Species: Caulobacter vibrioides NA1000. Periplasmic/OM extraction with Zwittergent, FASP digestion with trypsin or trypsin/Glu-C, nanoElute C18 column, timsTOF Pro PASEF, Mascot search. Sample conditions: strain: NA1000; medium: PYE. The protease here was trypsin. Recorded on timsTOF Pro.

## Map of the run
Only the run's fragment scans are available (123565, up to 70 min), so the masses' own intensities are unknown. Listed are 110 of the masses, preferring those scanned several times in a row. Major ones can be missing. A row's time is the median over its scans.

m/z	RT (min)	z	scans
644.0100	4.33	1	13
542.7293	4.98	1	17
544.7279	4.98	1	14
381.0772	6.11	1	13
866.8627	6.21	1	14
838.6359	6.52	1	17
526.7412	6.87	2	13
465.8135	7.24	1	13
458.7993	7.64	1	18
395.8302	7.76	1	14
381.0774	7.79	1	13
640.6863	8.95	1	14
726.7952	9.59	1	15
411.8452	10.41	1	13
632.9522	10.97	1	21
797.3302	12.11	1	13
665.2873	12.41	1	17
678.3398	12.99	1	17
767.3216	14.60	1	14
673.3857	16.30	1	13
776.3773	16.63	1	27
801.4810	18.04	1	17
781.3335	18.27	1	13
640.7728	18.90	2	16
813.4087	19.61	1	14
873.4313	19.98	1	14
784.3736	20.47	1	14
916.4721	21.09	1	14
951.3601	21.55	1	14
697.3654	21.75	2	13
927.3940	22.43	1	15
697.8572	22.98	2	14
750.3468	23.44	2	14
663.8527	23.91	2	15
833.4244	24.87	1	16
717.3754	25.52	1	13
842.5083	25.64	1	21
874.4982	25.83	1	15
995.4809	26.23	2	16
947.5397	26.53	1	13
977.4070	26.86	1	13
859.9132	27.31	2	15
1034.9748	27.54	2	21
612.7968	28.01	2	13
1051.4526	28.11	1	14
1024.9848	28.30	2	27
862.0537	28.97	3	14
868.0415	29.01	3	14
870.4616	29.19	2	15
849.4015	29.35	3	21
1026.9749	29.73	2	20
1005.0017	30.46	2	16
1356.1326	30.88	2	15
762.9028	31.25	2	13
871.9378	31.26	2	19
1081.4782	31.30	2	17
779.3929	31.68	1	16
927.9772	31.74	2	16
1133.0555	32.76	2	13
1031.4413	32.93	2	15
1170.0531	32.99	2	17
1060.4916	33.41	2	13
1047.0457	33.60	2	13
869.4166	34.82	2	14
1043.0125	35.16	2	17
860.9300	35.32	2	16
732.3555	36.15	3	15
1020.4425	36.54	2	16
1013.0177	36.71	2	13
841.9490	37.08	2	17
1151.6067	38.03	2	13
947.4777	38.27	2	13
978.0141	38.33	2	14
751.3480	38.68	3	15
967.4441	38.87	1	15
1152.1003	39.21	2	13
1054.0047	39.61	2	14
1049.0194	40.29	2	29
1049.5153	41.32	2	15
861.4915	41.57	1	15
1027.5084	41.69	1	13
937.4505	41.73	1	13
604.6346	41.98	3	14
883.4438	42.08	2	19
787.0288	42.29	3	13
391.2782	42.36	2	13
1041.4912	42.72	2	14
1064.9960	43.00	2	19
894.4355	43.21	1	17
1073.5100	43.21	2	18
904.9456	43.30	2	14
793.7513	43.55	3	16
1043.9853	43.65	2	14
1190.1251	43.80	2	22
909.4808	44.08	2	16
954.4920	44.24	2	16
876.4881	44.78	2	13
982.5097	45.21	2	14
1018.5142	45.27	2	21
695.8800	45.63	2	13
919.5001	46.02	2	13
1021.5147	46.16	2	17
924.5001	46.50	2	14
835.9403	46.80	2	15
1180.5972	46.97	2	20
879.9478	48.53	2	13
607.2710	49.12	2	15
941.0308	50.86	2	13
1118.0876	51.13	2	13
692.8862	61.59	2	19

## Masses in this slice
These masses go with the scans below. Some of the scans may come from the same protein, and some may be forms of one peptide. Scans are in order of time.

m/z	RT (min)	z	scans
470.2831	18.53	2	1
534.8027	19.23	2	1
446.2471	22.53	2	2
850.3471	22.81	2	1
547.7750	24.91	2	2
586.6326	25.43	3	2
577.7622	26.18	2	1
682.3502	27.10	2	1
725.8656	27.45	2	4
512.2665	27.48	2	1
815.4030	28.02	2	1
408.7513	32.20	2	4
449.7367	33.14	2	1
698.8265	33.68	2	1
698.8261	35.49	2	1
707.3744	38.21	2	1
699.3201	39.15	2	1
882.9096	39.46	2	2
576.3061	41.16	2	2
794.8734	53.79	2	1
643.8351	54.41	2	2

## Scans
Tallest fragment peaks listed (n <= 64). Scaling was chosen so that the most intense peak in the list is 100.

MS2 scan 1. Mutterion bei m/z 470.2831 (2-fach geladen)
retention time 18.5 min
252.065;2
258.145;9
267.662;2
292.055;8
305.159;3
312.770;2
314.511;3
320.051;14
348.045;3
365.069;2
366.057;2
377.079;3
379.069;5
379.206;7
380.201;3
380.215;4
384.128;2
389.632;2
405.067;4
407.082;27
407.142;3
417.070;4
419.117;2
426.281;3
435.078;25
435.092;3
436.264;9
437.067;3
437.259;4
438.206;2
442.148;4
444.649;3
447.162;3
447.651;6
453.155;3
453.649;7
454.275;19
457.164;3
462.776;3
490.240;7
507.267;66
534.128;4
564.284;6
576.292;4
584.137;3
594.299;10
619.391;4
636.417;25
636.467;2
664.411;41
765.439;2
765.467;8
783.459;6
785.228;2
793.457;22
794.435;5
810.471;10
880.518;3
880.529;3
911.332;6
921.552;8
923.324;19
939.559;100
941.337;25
Matched peaks: 258.145 y2-H2O+, 426.281 a4+, 436.264 b4-H2O+, 437.259 b4-NH3+, 454.275 b4+, 636.417 a6+, 664.411 b6+, 765.439 y7-H2O+, 783.459 y7+, 793.457 b7+, 939.559 p+
Top candidate: RPLSPIEK (prob. 0.90)
Protein: Homoserine kinase (thrB, B8H4W6)

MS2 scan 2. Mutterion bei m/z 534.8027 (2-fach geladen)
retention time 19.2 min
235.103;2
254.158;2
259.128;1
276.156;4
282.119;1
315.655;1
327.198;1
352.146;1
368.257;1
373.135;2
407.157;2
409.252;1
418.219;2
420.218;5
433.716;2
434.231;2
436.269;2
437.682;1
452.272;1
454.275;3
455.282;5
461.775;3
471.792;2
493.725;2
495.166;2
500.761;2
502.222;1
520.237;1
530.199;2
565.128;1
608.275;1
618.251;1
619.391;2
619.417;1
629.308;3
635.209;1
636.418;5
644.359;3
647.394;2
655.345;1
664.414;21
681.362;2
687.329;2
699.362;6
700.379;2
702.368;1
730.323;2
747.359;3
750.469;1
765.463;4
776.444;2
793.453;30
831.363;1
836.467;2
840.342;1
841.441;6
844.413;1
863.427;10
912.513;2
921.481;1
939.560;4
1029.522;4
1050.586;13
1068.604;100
Against scan 1, the neutral mass is about 129.04 Da heavier. Recurring here: that scan's b4+, b6+ and b7+. Moved by the same mass: that scan's y7+ to 912.513 (y8+ here).
Matched peaks: 254.158 b2+, 259.128 y2-NH3+, 276.156 y2+, 436.269 b4-H2O+, 452.272 b8-H2O++, 454.275 b4+, 636.418 a6+, 647.394 b6-NH3+, 664.414 b6+, 702.368 y6+, 765.463 a7+, 776.444 b7-NH3+, 793.453 b7+, 912.513 y8+, 1068.604 p+
Top candidate: RPLSPIEKE (prob. 0.99)
Protein: Homoserine kinase (thrB, B8H4W6)

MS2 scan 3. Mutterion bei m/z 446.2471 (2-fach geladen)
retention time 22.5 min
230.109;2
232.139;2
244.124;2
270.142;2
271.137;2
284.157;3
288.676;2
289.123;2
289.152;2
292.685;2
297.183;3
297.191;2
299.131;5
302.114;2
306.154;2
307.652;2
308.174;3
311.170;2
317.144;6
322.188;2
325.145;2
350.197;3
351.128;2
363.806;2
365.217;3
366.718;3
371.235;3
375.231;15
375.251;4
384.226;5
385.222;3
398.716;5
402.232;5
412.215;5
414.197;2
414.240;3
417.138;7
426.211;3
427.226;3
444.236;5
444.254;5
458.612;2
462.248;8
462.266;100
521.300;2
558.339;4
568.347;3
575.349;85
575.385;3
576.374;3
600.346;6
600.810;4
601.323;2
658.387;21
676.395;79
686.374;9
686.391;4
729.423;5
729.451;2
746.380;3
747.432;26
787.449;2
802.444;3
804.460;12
Matched peaks: 289.152 a4+, 299.131 b4-H2O+, 317.144 b4+, 365.217 y7-H2O++, 375.231 y3+, 412.215 b5-H2O+, 444.254 y4-H2O+, 462.266 y4+, 575.349 y5+, 658.387 y6-H2O+, 676.395 y6+, 729.423 y7-H2O+, 747.432 y7+, 804.460 y8+
Top candidate: SGATLSSLR (prob. 0.99)
Protein: Homoserine kinase (thrB, B8H4W6)

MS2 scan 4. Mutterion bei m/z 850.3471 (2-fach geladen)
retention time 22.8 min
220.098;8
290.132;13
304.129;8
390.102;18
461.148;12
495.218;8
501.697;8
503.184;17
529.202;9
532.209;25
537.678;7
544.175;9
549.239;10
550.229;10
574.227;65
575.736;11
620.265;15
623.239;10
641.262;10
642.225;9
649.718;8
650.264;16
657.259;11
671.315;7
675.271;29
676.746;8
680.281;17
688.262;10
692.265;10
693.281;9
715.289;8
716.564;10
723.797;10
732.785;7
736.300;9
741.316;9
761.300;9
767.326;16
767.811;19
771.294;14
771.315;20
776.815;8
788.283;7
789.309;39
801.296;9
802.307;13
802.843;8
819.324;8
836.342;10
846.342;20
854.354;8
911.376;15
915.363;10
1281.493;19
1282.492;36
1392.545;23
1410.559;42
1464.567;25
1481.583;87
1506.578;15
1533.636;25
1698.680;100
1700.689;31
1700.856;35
Matched peaks: 290.132 y3+, 503.184 b4+, 574.227 b5+, 657.259 b6-H2O+, 675.271 b6+, 680.281 y6+, 767.326 y7+, 771.315 b7-H2O+, 789.309 b7+, 836.342 y8-H2O+, 846.342 b8+, 854.354 y8+, 911.376 y9+, 915.363 b9-H2O+, 1282.492 b12+, 1392.545 b13-H2O+, 1410.559 b13+, 1464.567 b14-NH3+, 1481.583 b14+
Top candidate: INC(cam)DATNGSSFDQAAE (prob. 0.99)
Protein: TadG/vWA-family protein CpaL (cpaL, A0A0H3C404)

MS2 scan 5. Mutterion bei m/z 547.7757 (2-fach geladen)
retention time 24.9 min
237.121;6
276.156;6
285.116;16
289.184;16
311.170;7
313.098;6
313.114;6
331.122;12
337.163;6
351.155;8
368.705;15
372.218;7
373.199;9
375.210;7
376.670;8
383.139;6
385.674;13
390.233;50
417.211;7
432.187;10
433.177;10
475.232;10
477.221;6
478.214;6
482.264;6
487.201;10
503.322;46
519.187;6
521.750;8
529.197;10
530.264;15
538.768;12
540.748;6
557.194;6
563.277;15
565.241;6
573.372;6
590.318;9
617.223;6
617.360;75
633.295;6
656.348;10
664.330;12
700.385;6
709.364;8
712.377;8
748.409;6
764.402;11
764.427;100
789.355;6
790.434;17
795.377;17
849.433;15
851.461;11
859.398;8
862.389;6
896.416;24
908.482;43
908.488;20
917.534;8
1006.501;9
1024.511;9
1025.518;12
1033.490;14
Matched peaks: 289.184 y3+, 313.114 b4-H2O+, 331.122 b4+, 372.218 y4-H2O+, 390.233 y4+, 503.322 y5+, 538.768 p-H2O++, 617.360 y6+, 764.427 y7+, 851.461 y8+, 859.398 b9-H2O+, 908.482 y9+
Top candidate: ADGSFNITAAK (prob. 0.99)
Protein: Homoserine kinase (thrB, B8H4W6)

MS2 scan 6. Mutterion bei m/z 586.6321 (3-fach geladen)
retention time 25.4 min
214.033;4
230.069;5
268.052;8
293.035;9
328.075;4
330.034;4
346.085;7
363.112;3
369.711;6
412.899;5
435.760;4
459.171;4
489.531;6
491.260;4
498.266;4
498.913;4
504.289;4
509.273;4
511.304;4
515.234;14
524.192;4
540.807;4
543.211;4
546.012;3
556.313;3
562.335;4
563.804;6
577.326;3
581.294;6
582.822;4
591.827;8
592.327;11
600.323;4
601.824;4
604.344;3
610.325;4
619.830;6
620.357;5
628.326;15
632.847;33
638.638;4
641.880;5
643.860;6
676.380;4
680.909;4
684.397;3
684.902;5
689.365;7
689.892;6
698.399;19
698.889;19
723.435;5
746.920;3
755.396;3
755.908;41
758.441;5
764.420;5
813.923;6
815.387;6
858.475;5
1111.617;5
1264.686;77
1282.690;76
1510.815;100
Matched peaks: 346.085 y3-NH3+, 363.112 y3+, 369.711 b7-H2O++, 459.171 y4-NH3+, 515.234 b5+, 582.822 b12-NH3++, 610.325 b6-H2O+, 628.326 b6+, 632.847 b13-H2O++, 689.892 b14-NH3++, 698.399 b14++, 755.908 b15++, 815.387 y16++, 1264.686 b13-H2O+, 1282.690 b13+, 1510.815 b15+
Top candidate: KAAEDLKPGLSATIDND (prob. 0.45)
Protein: Homoserine kinase (thrB, B8H4W6), if the peptide is right

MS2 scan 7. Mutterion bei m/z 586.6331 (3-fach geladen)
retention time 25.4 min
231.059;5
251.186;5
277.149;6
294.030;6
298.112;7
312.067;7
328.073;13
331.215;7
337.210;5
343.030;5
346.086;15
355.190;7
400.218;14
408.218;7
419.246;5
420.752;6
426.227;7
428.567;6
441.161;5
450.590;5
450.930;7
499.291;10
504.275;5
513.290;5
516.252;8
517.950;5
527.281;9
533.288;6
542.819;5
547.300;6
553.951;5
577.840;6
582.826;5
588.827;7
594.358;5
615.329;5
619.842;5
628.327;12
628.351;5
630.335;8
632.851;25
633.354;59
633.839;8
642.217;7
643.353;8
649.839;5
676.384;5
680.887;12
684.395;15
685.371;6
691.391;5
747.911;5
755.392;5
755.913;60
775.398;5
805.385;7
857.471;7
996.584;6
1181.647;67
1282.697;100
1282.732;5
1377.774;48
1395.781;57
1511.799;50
Matched peaks: 231.059 y2-NH3+, 346.086 y3-NH3+, 400.218 b4+, 527.281 internal PGLSAT, 547.300 b11-NH3++, 628.327 b6+, 632.851 b13-H2O++, 755.913 b15++, 1181.647 b12+, 1282.697 b13+, 1377.774 b14-H2O+, 1395.781 b14+
Top candidate: KAAEDLKPGLSATIDND (prob. 0.35)
Protein: Homoserine kinase (thrB, B8H4W6), if the peptide is right

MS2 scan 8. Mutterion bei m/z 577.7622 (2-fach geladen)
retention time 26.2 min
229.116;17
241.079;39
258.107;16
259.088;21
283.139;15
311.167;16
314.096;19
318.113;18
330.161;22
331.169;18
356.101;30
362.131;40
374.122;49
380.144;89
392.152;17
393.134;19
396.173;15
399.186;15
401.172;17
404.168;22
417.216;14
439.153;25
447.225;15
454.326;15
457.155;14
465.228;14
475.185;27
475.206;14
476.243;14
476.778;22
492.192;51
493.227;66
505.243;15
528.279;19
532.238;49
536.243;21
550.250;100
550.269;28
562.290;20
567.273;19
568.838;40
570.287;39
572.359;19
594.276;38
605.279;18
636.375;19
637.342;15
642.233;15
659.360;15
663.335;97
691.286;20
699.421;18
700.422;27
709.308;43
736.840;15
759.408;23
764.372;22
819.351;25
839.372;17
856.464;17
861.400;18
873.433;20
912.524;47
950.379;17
Matched peaks: 258.107 y2-H2O+, 259.088 y2-NH3+, 374.122 y3-NH3+, 380.144 internal YTD, 417.216 b4-H2O+, 492.192 y4+, 493.227 internal YTDI, 532.238 b5-H2O+, 550.250 b5+, 605.279 y5+, 663.335 b6+, 764.372 b7+, 861.400 b8-H2O+
Top candidate: AVYTDITDQE (prob. 0.60)
Protein: Homoserine kinase (thrB, B8H4W6), if the peptide is right

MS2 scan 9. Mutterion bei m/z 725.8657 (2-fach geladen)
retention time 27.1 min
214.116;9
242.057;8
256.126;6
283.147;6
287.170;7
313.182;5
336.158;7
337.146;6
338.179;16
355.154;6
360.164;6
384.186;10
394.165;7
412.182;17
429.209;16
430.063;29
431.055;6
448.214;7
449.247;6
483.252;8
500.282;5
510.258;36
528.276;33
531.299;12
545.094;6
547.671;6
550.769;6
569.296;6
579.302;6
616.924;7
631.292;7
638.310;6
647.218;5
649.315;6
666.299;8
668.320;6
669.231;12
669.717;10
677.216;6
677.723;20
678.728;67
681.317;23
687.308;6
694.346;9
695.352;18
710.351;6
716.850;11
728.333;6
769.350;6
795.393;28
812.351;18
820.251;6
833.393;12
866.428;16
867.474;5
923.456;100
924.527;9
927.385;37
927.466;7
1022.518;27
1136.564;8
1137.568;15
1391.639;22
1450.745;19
Matched peaks: 412.182 b5-NH3+, 429.209 b5+, 500.282 a6+, 510.258 b6-H2O+, 528.276 b6+, 531.299 y5+, 638.310 y13-NH3++, 694.346 y6+, 716.850 p-H2O++, 795.393 y7+, 866.428 y8+, 923.456 y9+, 1022.518 y10+, 1136.564 y11+
Top candidate: SAGVNVGATYADAVR (prob. 0.99)
Protein: TadG/vWA-family protein CpaL (cpaL, A0A0H3C404)

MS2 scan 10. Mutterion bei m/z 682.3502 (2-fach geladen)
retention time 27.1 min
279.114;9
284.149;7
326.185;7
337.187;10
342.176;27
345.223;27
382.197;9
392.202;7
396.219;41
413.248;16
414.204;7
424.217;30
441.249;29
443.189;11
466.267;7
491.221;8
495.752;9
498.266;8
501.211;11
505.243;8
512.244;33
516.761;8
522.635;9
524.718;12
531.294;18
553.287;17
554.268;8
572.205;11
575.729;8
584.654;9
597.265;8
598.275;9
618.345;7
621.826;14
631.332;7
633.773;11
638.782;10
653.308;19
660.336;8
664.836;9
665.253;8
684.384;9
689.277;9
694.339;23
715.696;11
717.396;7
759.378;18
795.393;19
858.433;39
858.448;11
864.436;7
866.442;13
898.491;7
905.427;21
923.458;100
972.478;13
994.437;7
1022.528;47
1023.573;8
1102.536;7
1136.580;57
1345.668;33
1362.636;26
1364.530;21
Against scan 9, the neutral mass is about 87.03 Da lighter. Shared peaks include that scan's y5+, y6+, y7+, y8+, y9+, y10+ and y11+. Moved by the same mass: scan 9's b5+ to 342.176 (b4+ here), b6+ to 441.249 (b5+ here).
Matched peaks: 342.176 b4+, 345.223 y3+, 413.248 a5+, 424.217 b5-NH3+, 441.249 b5+, 498.266 b6+, 531.294 y5+, 694.339 y6+, 795.393 y7+, 866.442 y8+, 923.458 y9+, 1022.528 y10+, 1136.580 y11+
Top candidate: AGVNVGATYADAVR (prob. 0.99)
Protein: TadG/vWA-family protein CpaL (cpaL, A0A0H3C404)

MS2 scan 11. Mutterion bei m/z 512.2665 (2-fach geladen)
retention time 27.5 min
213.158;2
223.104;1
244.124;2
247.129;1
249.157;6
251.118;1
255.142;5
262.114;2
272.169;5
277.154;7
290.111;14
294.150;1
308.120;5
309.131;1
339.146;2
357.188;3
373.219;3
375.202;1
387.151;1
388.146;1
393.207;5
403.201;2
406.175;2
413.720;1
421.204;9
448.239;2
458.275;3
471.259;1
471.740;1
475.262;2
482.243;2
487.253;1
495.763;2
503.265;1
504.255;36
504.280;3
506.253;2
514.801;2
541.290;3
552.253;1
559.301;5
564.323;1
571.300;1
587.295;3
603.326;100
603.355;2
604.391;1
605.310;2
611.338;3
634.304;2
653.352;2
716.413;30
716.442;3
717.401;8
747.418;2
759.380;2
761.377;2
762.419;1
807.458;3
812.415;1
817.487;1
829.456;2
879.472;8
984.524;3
Matched peaks: 213.158 internal IV, 244.124 y4-NH3++, 249.157 internal YI-CO, 255.142 y2-NH3+, 272.169 y2+, 277.154 internal YI, 290.111 b3-H2O+, 308.120 b3+, 373.219 y3+, 403.201 b4-H2O+, 421.204 b4+, 503.265 p-H2O++, 504.255 y4+, 603.326 y5+, 716.413 y6+, 879.472 y7+
Top candidate: GSYIVMTPR (prob. 0.99)
Protein: Tol-Pal system protein TolB (tolB, Q9A3H4)

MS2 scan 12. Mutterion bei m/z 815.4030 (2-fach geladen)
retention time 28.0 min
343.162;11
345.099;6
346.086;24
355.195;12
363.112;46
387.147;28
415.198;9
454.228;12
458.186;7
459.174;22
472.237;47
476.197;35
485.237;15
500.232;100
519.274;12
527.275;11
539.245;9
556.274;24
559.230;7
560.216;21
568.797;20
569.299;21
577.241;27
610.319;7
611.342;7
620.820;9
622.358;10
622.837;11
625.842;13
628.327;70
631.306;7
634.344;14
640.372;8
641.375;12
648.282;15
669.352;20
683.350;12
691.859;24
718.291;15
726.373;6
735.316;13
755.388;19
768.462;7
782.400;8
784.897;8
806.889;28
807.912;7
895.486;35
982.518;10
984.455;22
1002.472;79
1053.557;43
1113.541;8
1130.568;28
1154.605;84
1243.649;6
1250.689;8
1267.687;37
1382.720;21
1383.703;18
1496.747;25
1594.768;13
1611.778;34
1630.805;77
Matched peaks: 343.162 internal IDN, 345.099 y3-H2O+, 346.086 y3-NH3+, 355.195 internal PGLS, 363.112 y3+, 387.147 b4+, 458.186 y4-H2O+, 459.174 y4-NH3+, 472.237 a5+, 476.197 y4+, 500.232 b5+, 527.275 b11++, 559.230 y5-H2O+, 560.216 y5-NH3+, 568.797 b12-H2O++, 569.299 b12-NH3++, 577.241 y5+, 610.319 b6-H2O+, 625.842 b13-NH3++, 628.327 b6+, 634.344 b13++, 648.282 y6+, 683.350 b14-NH3++, 691.859 b14++, 718.291 y7-NH3+, 735.316 y7+, 782.400 b8+, 806.889 p-NH3++, 895.486 b9+, 982.518 b10+, 984.455 y10-H2O+, 1002.472 y10+, 1053.557 b11+, 1113.541 y11-NH3+, 1130.568 y11+, 1154.605 b12+, 1243.649 y12+, 1267.687 b13+, 1382.720 b14+, 1496.747 b15+
Top candidate: AAEDLKPGLSATIDND (prob. 0.99)
Protein: Homoserine kinase (thrB, B8H4W6)

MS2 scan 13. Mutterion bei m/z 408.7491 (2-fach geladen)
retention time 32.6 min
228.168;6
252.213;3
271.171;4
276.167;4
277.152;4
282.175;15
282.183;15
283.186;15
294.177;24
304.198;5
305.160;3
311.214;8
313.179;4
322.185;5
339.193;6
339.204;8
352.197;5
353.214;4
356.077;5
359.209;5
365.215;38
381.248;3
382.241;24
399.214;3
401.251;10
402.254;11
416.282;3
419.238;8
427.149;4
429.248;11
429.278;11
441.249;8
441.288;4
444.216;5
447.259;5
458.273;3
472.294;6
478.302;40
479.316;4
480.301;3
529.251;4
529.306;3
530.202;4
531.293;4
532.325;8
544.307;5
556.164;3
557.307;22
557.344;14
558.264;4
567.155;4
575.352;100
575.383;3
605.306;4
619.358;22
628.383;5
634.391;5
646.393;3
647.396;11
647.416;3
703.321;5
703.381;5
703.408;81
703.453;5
Matched peaks: 277.152 y2-NH3+, 294.177 y2+, 339.204 b4+, 353.214 internal APLA, 365.215 y3+, 429.248 internal PLAF, 478.302 y4+, 575.352 y5+, 646.393 y6+, 703.408 y7+
Top candidate: LGAPLAFK (prob. 0.99)
Protein: Homoserine kinase (thrB, B8H4W6)

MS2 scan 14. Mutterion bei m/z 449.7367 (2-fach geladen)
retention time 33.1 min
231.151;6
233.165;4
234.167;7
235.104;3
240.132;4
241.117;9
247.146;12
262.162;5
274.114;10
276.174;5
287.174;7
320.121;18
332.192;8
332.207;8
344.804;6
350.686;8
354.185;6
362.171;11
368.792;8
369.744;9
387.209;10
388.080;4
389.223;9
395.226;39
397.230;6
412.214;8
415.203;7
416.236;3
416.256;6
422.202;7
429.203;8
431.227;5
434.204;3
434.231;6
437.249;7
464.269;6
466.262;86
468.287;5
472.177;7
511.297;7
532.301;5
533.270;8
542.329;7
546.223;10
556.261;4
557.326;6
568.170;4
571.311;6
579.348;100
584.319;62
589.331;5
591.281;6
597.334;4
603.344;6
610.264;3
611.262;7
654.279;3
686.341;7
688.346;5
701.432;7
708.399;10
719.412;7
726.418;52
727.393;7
Matched peaks: 320.121 b3+, 332.192 internal FIA, 395.226 y3+, 412.214 y7-H2O++, 466.262 y4+, 579.348 y5+, 708.399 y6-H2O+, 726.418 y6+
Top candidate: GDFIAFTK (prob. 0.95)
Protein: Tol-Pal system protein TolB (tolB, Q9A3H4)

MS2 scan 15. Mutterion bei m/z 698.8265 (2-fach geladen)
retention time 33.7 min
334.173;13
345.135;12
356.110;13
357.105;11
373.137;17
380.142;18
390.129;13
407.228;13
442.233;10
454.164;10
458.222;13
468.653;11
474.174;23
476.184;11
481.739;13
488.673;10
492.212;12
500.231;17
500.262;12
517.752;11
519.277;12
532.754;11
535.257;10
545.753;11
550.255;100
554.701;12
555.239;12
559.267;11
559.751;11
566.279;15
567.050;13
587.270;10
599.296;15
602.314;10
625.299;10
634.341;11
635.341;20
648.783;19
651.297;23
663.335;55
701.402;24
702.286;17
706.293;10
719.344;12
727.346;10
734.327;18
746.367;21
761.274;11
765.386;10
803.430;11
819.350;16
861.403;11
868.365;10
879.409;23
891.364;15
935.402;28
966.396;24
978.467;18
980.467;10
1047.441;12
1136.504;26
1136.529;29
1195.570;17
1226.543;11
Matched peaks: 334.173 b3+, 373.137 internal DQE, 458.222 internal ITDQ, 500.231 y4-H2O+, 550.255 b5+, 635.341 a6+, 663.335 b6+, 734.327 y6+, 746.367 b7-H2O+, 861.403 b8-H2O+, 879.409 b8+, 1136.504 b10+, 1226.543 y10+
Top candidate: AVYTDITDQELE (prob. 0.99)
Protein: Homoserine kinase (thrB, B8H4W6)

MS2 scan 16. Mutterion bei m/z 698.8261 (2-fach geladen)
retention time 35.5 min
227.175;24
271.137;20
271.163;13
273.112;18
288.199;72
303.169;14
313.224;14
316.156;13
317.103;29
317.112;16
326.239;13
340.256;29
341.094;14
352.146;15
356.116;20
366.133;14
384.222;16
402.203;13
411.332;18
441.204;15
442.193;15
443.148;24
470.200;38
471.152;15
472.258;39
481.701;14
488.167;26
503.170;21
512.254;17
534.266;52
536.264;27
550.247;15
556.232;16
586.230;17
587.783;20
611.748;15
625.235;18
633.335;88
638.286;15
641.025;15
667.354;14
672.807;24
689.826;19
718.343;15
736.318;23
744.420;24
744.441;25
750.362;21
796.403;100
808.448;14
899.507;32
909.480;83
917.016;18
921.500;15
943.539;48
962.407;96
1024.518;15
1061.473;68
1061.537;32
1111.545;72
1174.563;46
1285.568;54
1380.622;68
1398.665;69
Matched peaks: 288.199 y2+, 356.116 b4-NH3+, 471.152 b5-NH3+, 488.167 b5+, 534.266 y4+, 633.335 y5+, 689.826 p-H2O++, 796.403 y6+, 909.480 y7+, 1024.518 y8+, 1111.545 y9+
Top candidate: NGNSDIYVMDLR (prob. 0.99)
Protein: Tol-Pal system protein TolB (tolB, Q9A3H4)

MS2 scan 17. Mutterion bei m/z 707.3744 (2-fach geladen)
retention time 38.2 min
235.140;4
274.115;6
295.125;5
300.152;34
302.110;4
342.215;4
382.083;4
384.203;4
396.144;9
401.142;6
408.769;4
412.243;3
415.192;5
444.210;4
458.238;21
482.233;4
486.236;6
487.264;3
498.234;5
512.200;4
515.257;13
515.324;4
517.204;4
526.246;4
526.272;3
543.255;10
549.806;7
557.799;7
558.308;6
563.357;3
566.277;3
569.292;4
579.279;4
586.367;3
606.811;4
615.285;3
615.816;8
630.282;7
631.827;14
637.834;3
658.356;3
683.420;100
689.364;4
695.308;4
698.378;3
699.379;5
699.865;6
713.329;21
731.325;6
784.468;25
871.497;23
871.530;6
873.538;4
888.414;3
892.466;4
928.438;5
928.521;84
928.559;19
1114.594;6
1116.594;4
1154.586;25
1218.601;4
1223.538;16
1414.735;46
Matched peaks: 300.152 b3+, 342.215 y7++, 458.238 a4+, 486.236 b4+, 515.257 a5+, 515.324 y5+, 543.255 b5+, 557.799 y11++, 586.367 y6+, 606.811 y12-NH3++, 630.282 b6+, 683.420 y7+, 698.378 p-H2O++, 713.329 b7-H2O+, 731.325 b7+, 784.468 y8+, 871.497 y9+, 928.521 y10+, 1114.594 y11+
Top candidate: LADWGSTPAGALVR (prob. 0.99)
Protein: Homoserine kinase (thrB, B8H4W6)

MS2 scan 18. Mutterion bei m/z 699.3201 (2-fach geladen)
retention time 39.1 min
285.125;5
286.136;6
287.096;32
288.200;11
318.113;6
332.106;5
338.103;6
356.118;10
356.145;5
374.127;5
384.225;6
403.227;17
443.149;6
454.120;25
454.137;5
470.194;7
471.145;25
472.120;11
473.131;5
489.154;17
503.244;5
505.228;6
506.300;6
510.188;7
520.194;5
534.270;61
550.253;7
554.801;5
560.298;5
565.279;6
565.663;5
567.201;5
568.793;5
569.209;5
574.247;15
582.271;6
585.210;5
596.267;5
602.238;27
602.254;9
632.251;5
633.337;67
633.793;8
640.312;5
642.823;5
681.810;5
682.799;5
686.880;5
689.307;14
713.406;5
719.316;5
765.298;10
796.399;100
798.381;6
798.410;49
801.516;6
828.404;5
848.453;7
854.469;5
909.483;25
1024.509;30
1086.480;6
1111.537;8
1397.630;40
Relative to scan 16, this peptide measures about 0.99 Da heavier. Recurring here: scan 16's y2+, y4+, y5+, y6+, y7+, y8+ and y9+. Shifted by that mass: scan 16's b5+ to 489.154.
Matched peaks: 287.096 b3+, 288.200 y2+, 356.118 b4-H2O+, 374.127 b4+, 403.227 y3+, 471.145 b5-H2O+, 472.120 b5-NH3+, 489.154 b5+, 534.270 y4+, 585.210 b6-NH3+, 602.238 b6+, 633.337 y5+, 765.298 b7+, 796.399 y6+, 909.483 y7+, 1024.509 y8+, 1111.537 y9+, 1397.630 p+
Top candidate: N(deam)GNSDIYVMDLR (prob. 0.90); or NGN(deam)SDIYVMDLR (prob. 0.10)
Positional isomers that this scan does not fully resolve.
Protein: Tol-Pal system protein TolB (tolB, Q9A3H4)

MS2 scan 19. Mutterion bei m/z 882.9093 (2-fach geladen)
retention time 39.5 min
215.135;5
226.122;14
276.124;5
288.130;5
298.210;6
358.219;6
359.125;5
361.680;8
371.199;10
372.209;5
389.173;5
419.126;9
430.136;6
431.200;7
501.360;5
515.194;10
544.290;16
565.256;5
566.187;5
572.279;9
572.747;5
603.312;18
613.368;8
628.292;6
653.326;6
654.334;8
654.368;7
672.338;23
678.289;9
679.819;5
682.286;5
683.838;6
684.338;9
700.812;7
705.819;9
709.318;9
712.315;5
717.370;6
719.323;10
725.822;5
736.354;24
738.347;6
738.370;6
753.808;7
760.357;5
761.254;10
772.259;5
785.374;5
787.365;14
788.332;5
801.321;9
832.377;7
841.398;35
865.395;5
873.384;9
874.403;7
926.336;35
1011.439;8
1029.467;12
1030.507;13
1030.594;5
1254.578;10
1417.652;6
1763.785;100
Matched peaks: 298.210 b3+, 603.312 internal PQYLT, 654.334 b6-H2O+, 672.338 b6+, 719.323 y6-NH3+, 736.354 y6+, 787.365 b7+, 832.377 y7-H2O+, 874.403 p-NH3++, 1029.467 b10+, 1254.578 b12+, 1417.652 b13+
Top candidate: LAIMDQDGANPQYLTD (prob. 0.90)
Protein: Tol-Pal system protein TolB (tolB, Q9A3H4)

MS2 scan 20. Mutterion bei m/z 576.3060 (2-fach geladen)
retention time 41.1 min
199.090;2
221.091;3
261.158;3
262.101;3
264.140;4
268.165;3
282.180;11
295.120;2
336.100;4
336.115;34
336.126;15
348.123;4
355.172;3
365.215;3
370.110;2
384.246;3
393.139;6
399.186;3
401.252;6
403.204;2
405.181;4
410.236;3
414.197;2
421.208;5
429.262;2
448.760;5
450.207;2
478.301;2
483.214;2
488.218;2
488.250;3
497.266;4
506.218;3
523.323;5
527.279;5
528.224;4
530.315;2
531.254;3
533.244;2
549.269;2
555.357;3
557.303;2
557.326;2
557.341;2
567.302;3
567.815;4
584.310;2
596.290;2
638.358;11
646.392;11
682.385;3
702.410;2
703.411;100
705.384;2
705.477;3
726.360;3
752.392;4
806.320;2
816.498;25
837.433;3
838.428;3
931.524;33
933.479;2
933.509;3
Relative to scan 13, the neutral mass is about 335.11 Da heavier. Recurring here: that scan's y3+, y4+, y6+ and y7+.
Matched peaks: 221.091 b2+, 282.180 internal APL, 336.115 b3+, 365.215 y3+, 478.301 y4+, 488.218 b5-H2O+, 506.218 b5+, 567.302 p-H2O++, 646.392 y6+, 703.411 y7+, 816.498 y8+, 931.524 y9+
Top candidate: GYDLGAPLAFK (prob. 0.99)
Protein: Homoserine kinase (thrB, B8H4W6)

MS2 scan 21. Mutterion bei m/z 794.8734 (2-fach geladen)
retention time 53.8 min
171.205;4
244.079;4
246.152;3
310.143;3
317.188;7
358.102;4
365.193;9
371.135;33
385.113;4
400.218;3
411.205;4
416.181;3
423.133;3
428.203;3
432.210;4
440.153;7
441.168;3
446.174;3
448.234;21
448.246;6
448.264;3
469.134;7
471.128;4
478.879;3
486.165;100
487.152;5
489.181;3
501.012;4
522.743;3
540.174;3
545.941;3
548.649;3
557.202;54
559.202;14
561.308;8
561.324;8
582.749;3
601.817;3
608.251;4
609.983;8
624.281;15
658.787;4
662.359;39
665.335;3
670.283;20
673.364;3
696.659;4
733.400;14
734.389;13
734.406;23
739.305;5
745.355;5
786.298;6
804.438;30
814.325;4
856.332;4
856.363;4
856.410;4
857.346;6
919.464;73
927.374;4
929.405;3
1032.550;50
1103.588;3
Matched peaks: 246.152 y2+, 317.188 y3+, 371.135 b3+, 448.234 y4+, 469.134 b4-NH3+, 486.165 b4+, 540.174 b5-NH3+, 557.202 b5+, 561.324 y5+, 662.359 y6+, 665.335 y13-NH3++, 670.283 b6+, 733.400 y7+, 804.438 y8+, 856.363 b8+, 919.464 y9+, 927.374 b9+, 1032.550 y10+, 1103.588 y11+
Top candidate: (pyro)-QMQDALDAATLMAAR (prob. 0.99)
Protein: TadG/vWA-family protein CpaL (cpaL, A0A0H3C404)

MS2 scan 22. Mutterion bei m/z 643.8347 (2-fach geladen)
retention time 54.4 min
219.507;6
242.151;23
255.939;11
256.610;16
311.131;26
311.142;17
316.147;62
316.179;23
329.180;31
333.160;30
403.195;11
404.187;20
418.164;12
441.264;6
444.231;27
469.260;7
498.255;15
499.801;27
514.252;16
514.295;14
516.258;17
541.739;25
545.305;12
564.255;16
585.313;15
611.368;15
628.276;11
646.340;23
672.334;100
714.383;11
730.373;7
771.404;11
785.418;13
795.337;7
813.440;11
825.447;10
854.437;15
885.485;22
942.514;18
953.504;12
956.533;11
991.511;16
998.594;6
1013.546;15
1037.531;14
Matched peaks: 316.147 y3+, 444.231 b5+, 498.255 y5-H2O+, 516.258 y5+, 672.334 b7+, 730.373 y7+, 771.404 b8+, 825.447 y8-H2O+, 942.514 y9+, 953.504 b10-H2O+, 1013.546 y10+
Top candidate: AAMAVLDVLSPAE (prob. 0.99)
Protein: Holliday junction branch migration complex subunit RuvA (ruvA, B8H455)

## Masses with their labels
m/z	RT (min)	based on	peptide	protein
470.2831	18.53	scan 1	RPLSPIEK	thrB
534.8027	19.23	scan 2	RPLSPIEKE	thrB
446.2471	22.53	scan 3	SGATLSSLR	thrB
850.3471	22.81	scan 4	INC(cam)DATNGSSFDQAAE	cpaL
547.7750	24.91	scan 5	ADGSFNITAAK	thrB
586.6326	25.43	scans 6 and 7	KAAEDLKPGLSATIDND (only a guess)	thrB, if the peptide is right
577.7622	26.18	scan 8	AVYTDITDQE (uncertain)	thrB, if the peptide is right
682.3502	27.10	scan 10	AGVNVGATYADAVR	cpaL
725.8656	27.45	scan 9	SAGVNVGATYADAVR	cpaL
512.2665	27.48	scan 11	GSYIVMTPR	tolB
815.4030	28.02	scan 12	AAEDLKPGLSATIDND	thrB
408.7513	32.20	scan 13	LGAPLAFK	thrB
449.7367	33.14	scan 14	GDFIAFTK	tolB
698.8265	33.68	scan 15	AVYTDITDQELE	thrB
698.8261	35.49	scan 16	NGNSDIYVMDLR	tolB
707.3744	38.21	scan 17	LADWGSTPAGALVR	thrB
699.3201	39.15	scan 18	N(deam)GNSDIYVMDLR (site uncertain)	tolB
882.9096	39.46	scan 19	LAIMDQDGANPQYLTD	tolB
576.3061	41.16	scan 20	GYDLGAPLAFK	thrB
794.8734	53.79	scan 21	(pyro)-QMQDALDAATLMAAR	cpaL
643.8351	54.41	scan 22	AAMAVLDVLSPAE	ruvA

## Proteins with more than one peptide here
- Scans 1, 2, 3, 5, 12, 13, 15, 17 and 20: 9 peptides of Homoserine kinase (thrB, B8H4W6). These scans cover residues 2-13, 18-28, 87-95, 158-173, 236-246, 256-264 and 282-295 of its 317 residues. Scans 6, 7 and 8 may belong here too.
- Scans 4, 9, 10 and 21: 4 peptides of TadG/vWA-family protein CpaL (cpaL, A0A0H3C404). These scans cover residues 60-74, 203-217 and 543-558 of its 626 residues.
- Scans 11, 14, 16, 18 and 19: 4 peptides of Tol-Pal system protein TolB (tolB, Q9A3H4). These scans cover residues 183-207, 266-277 and 344-351 of its 432 residues.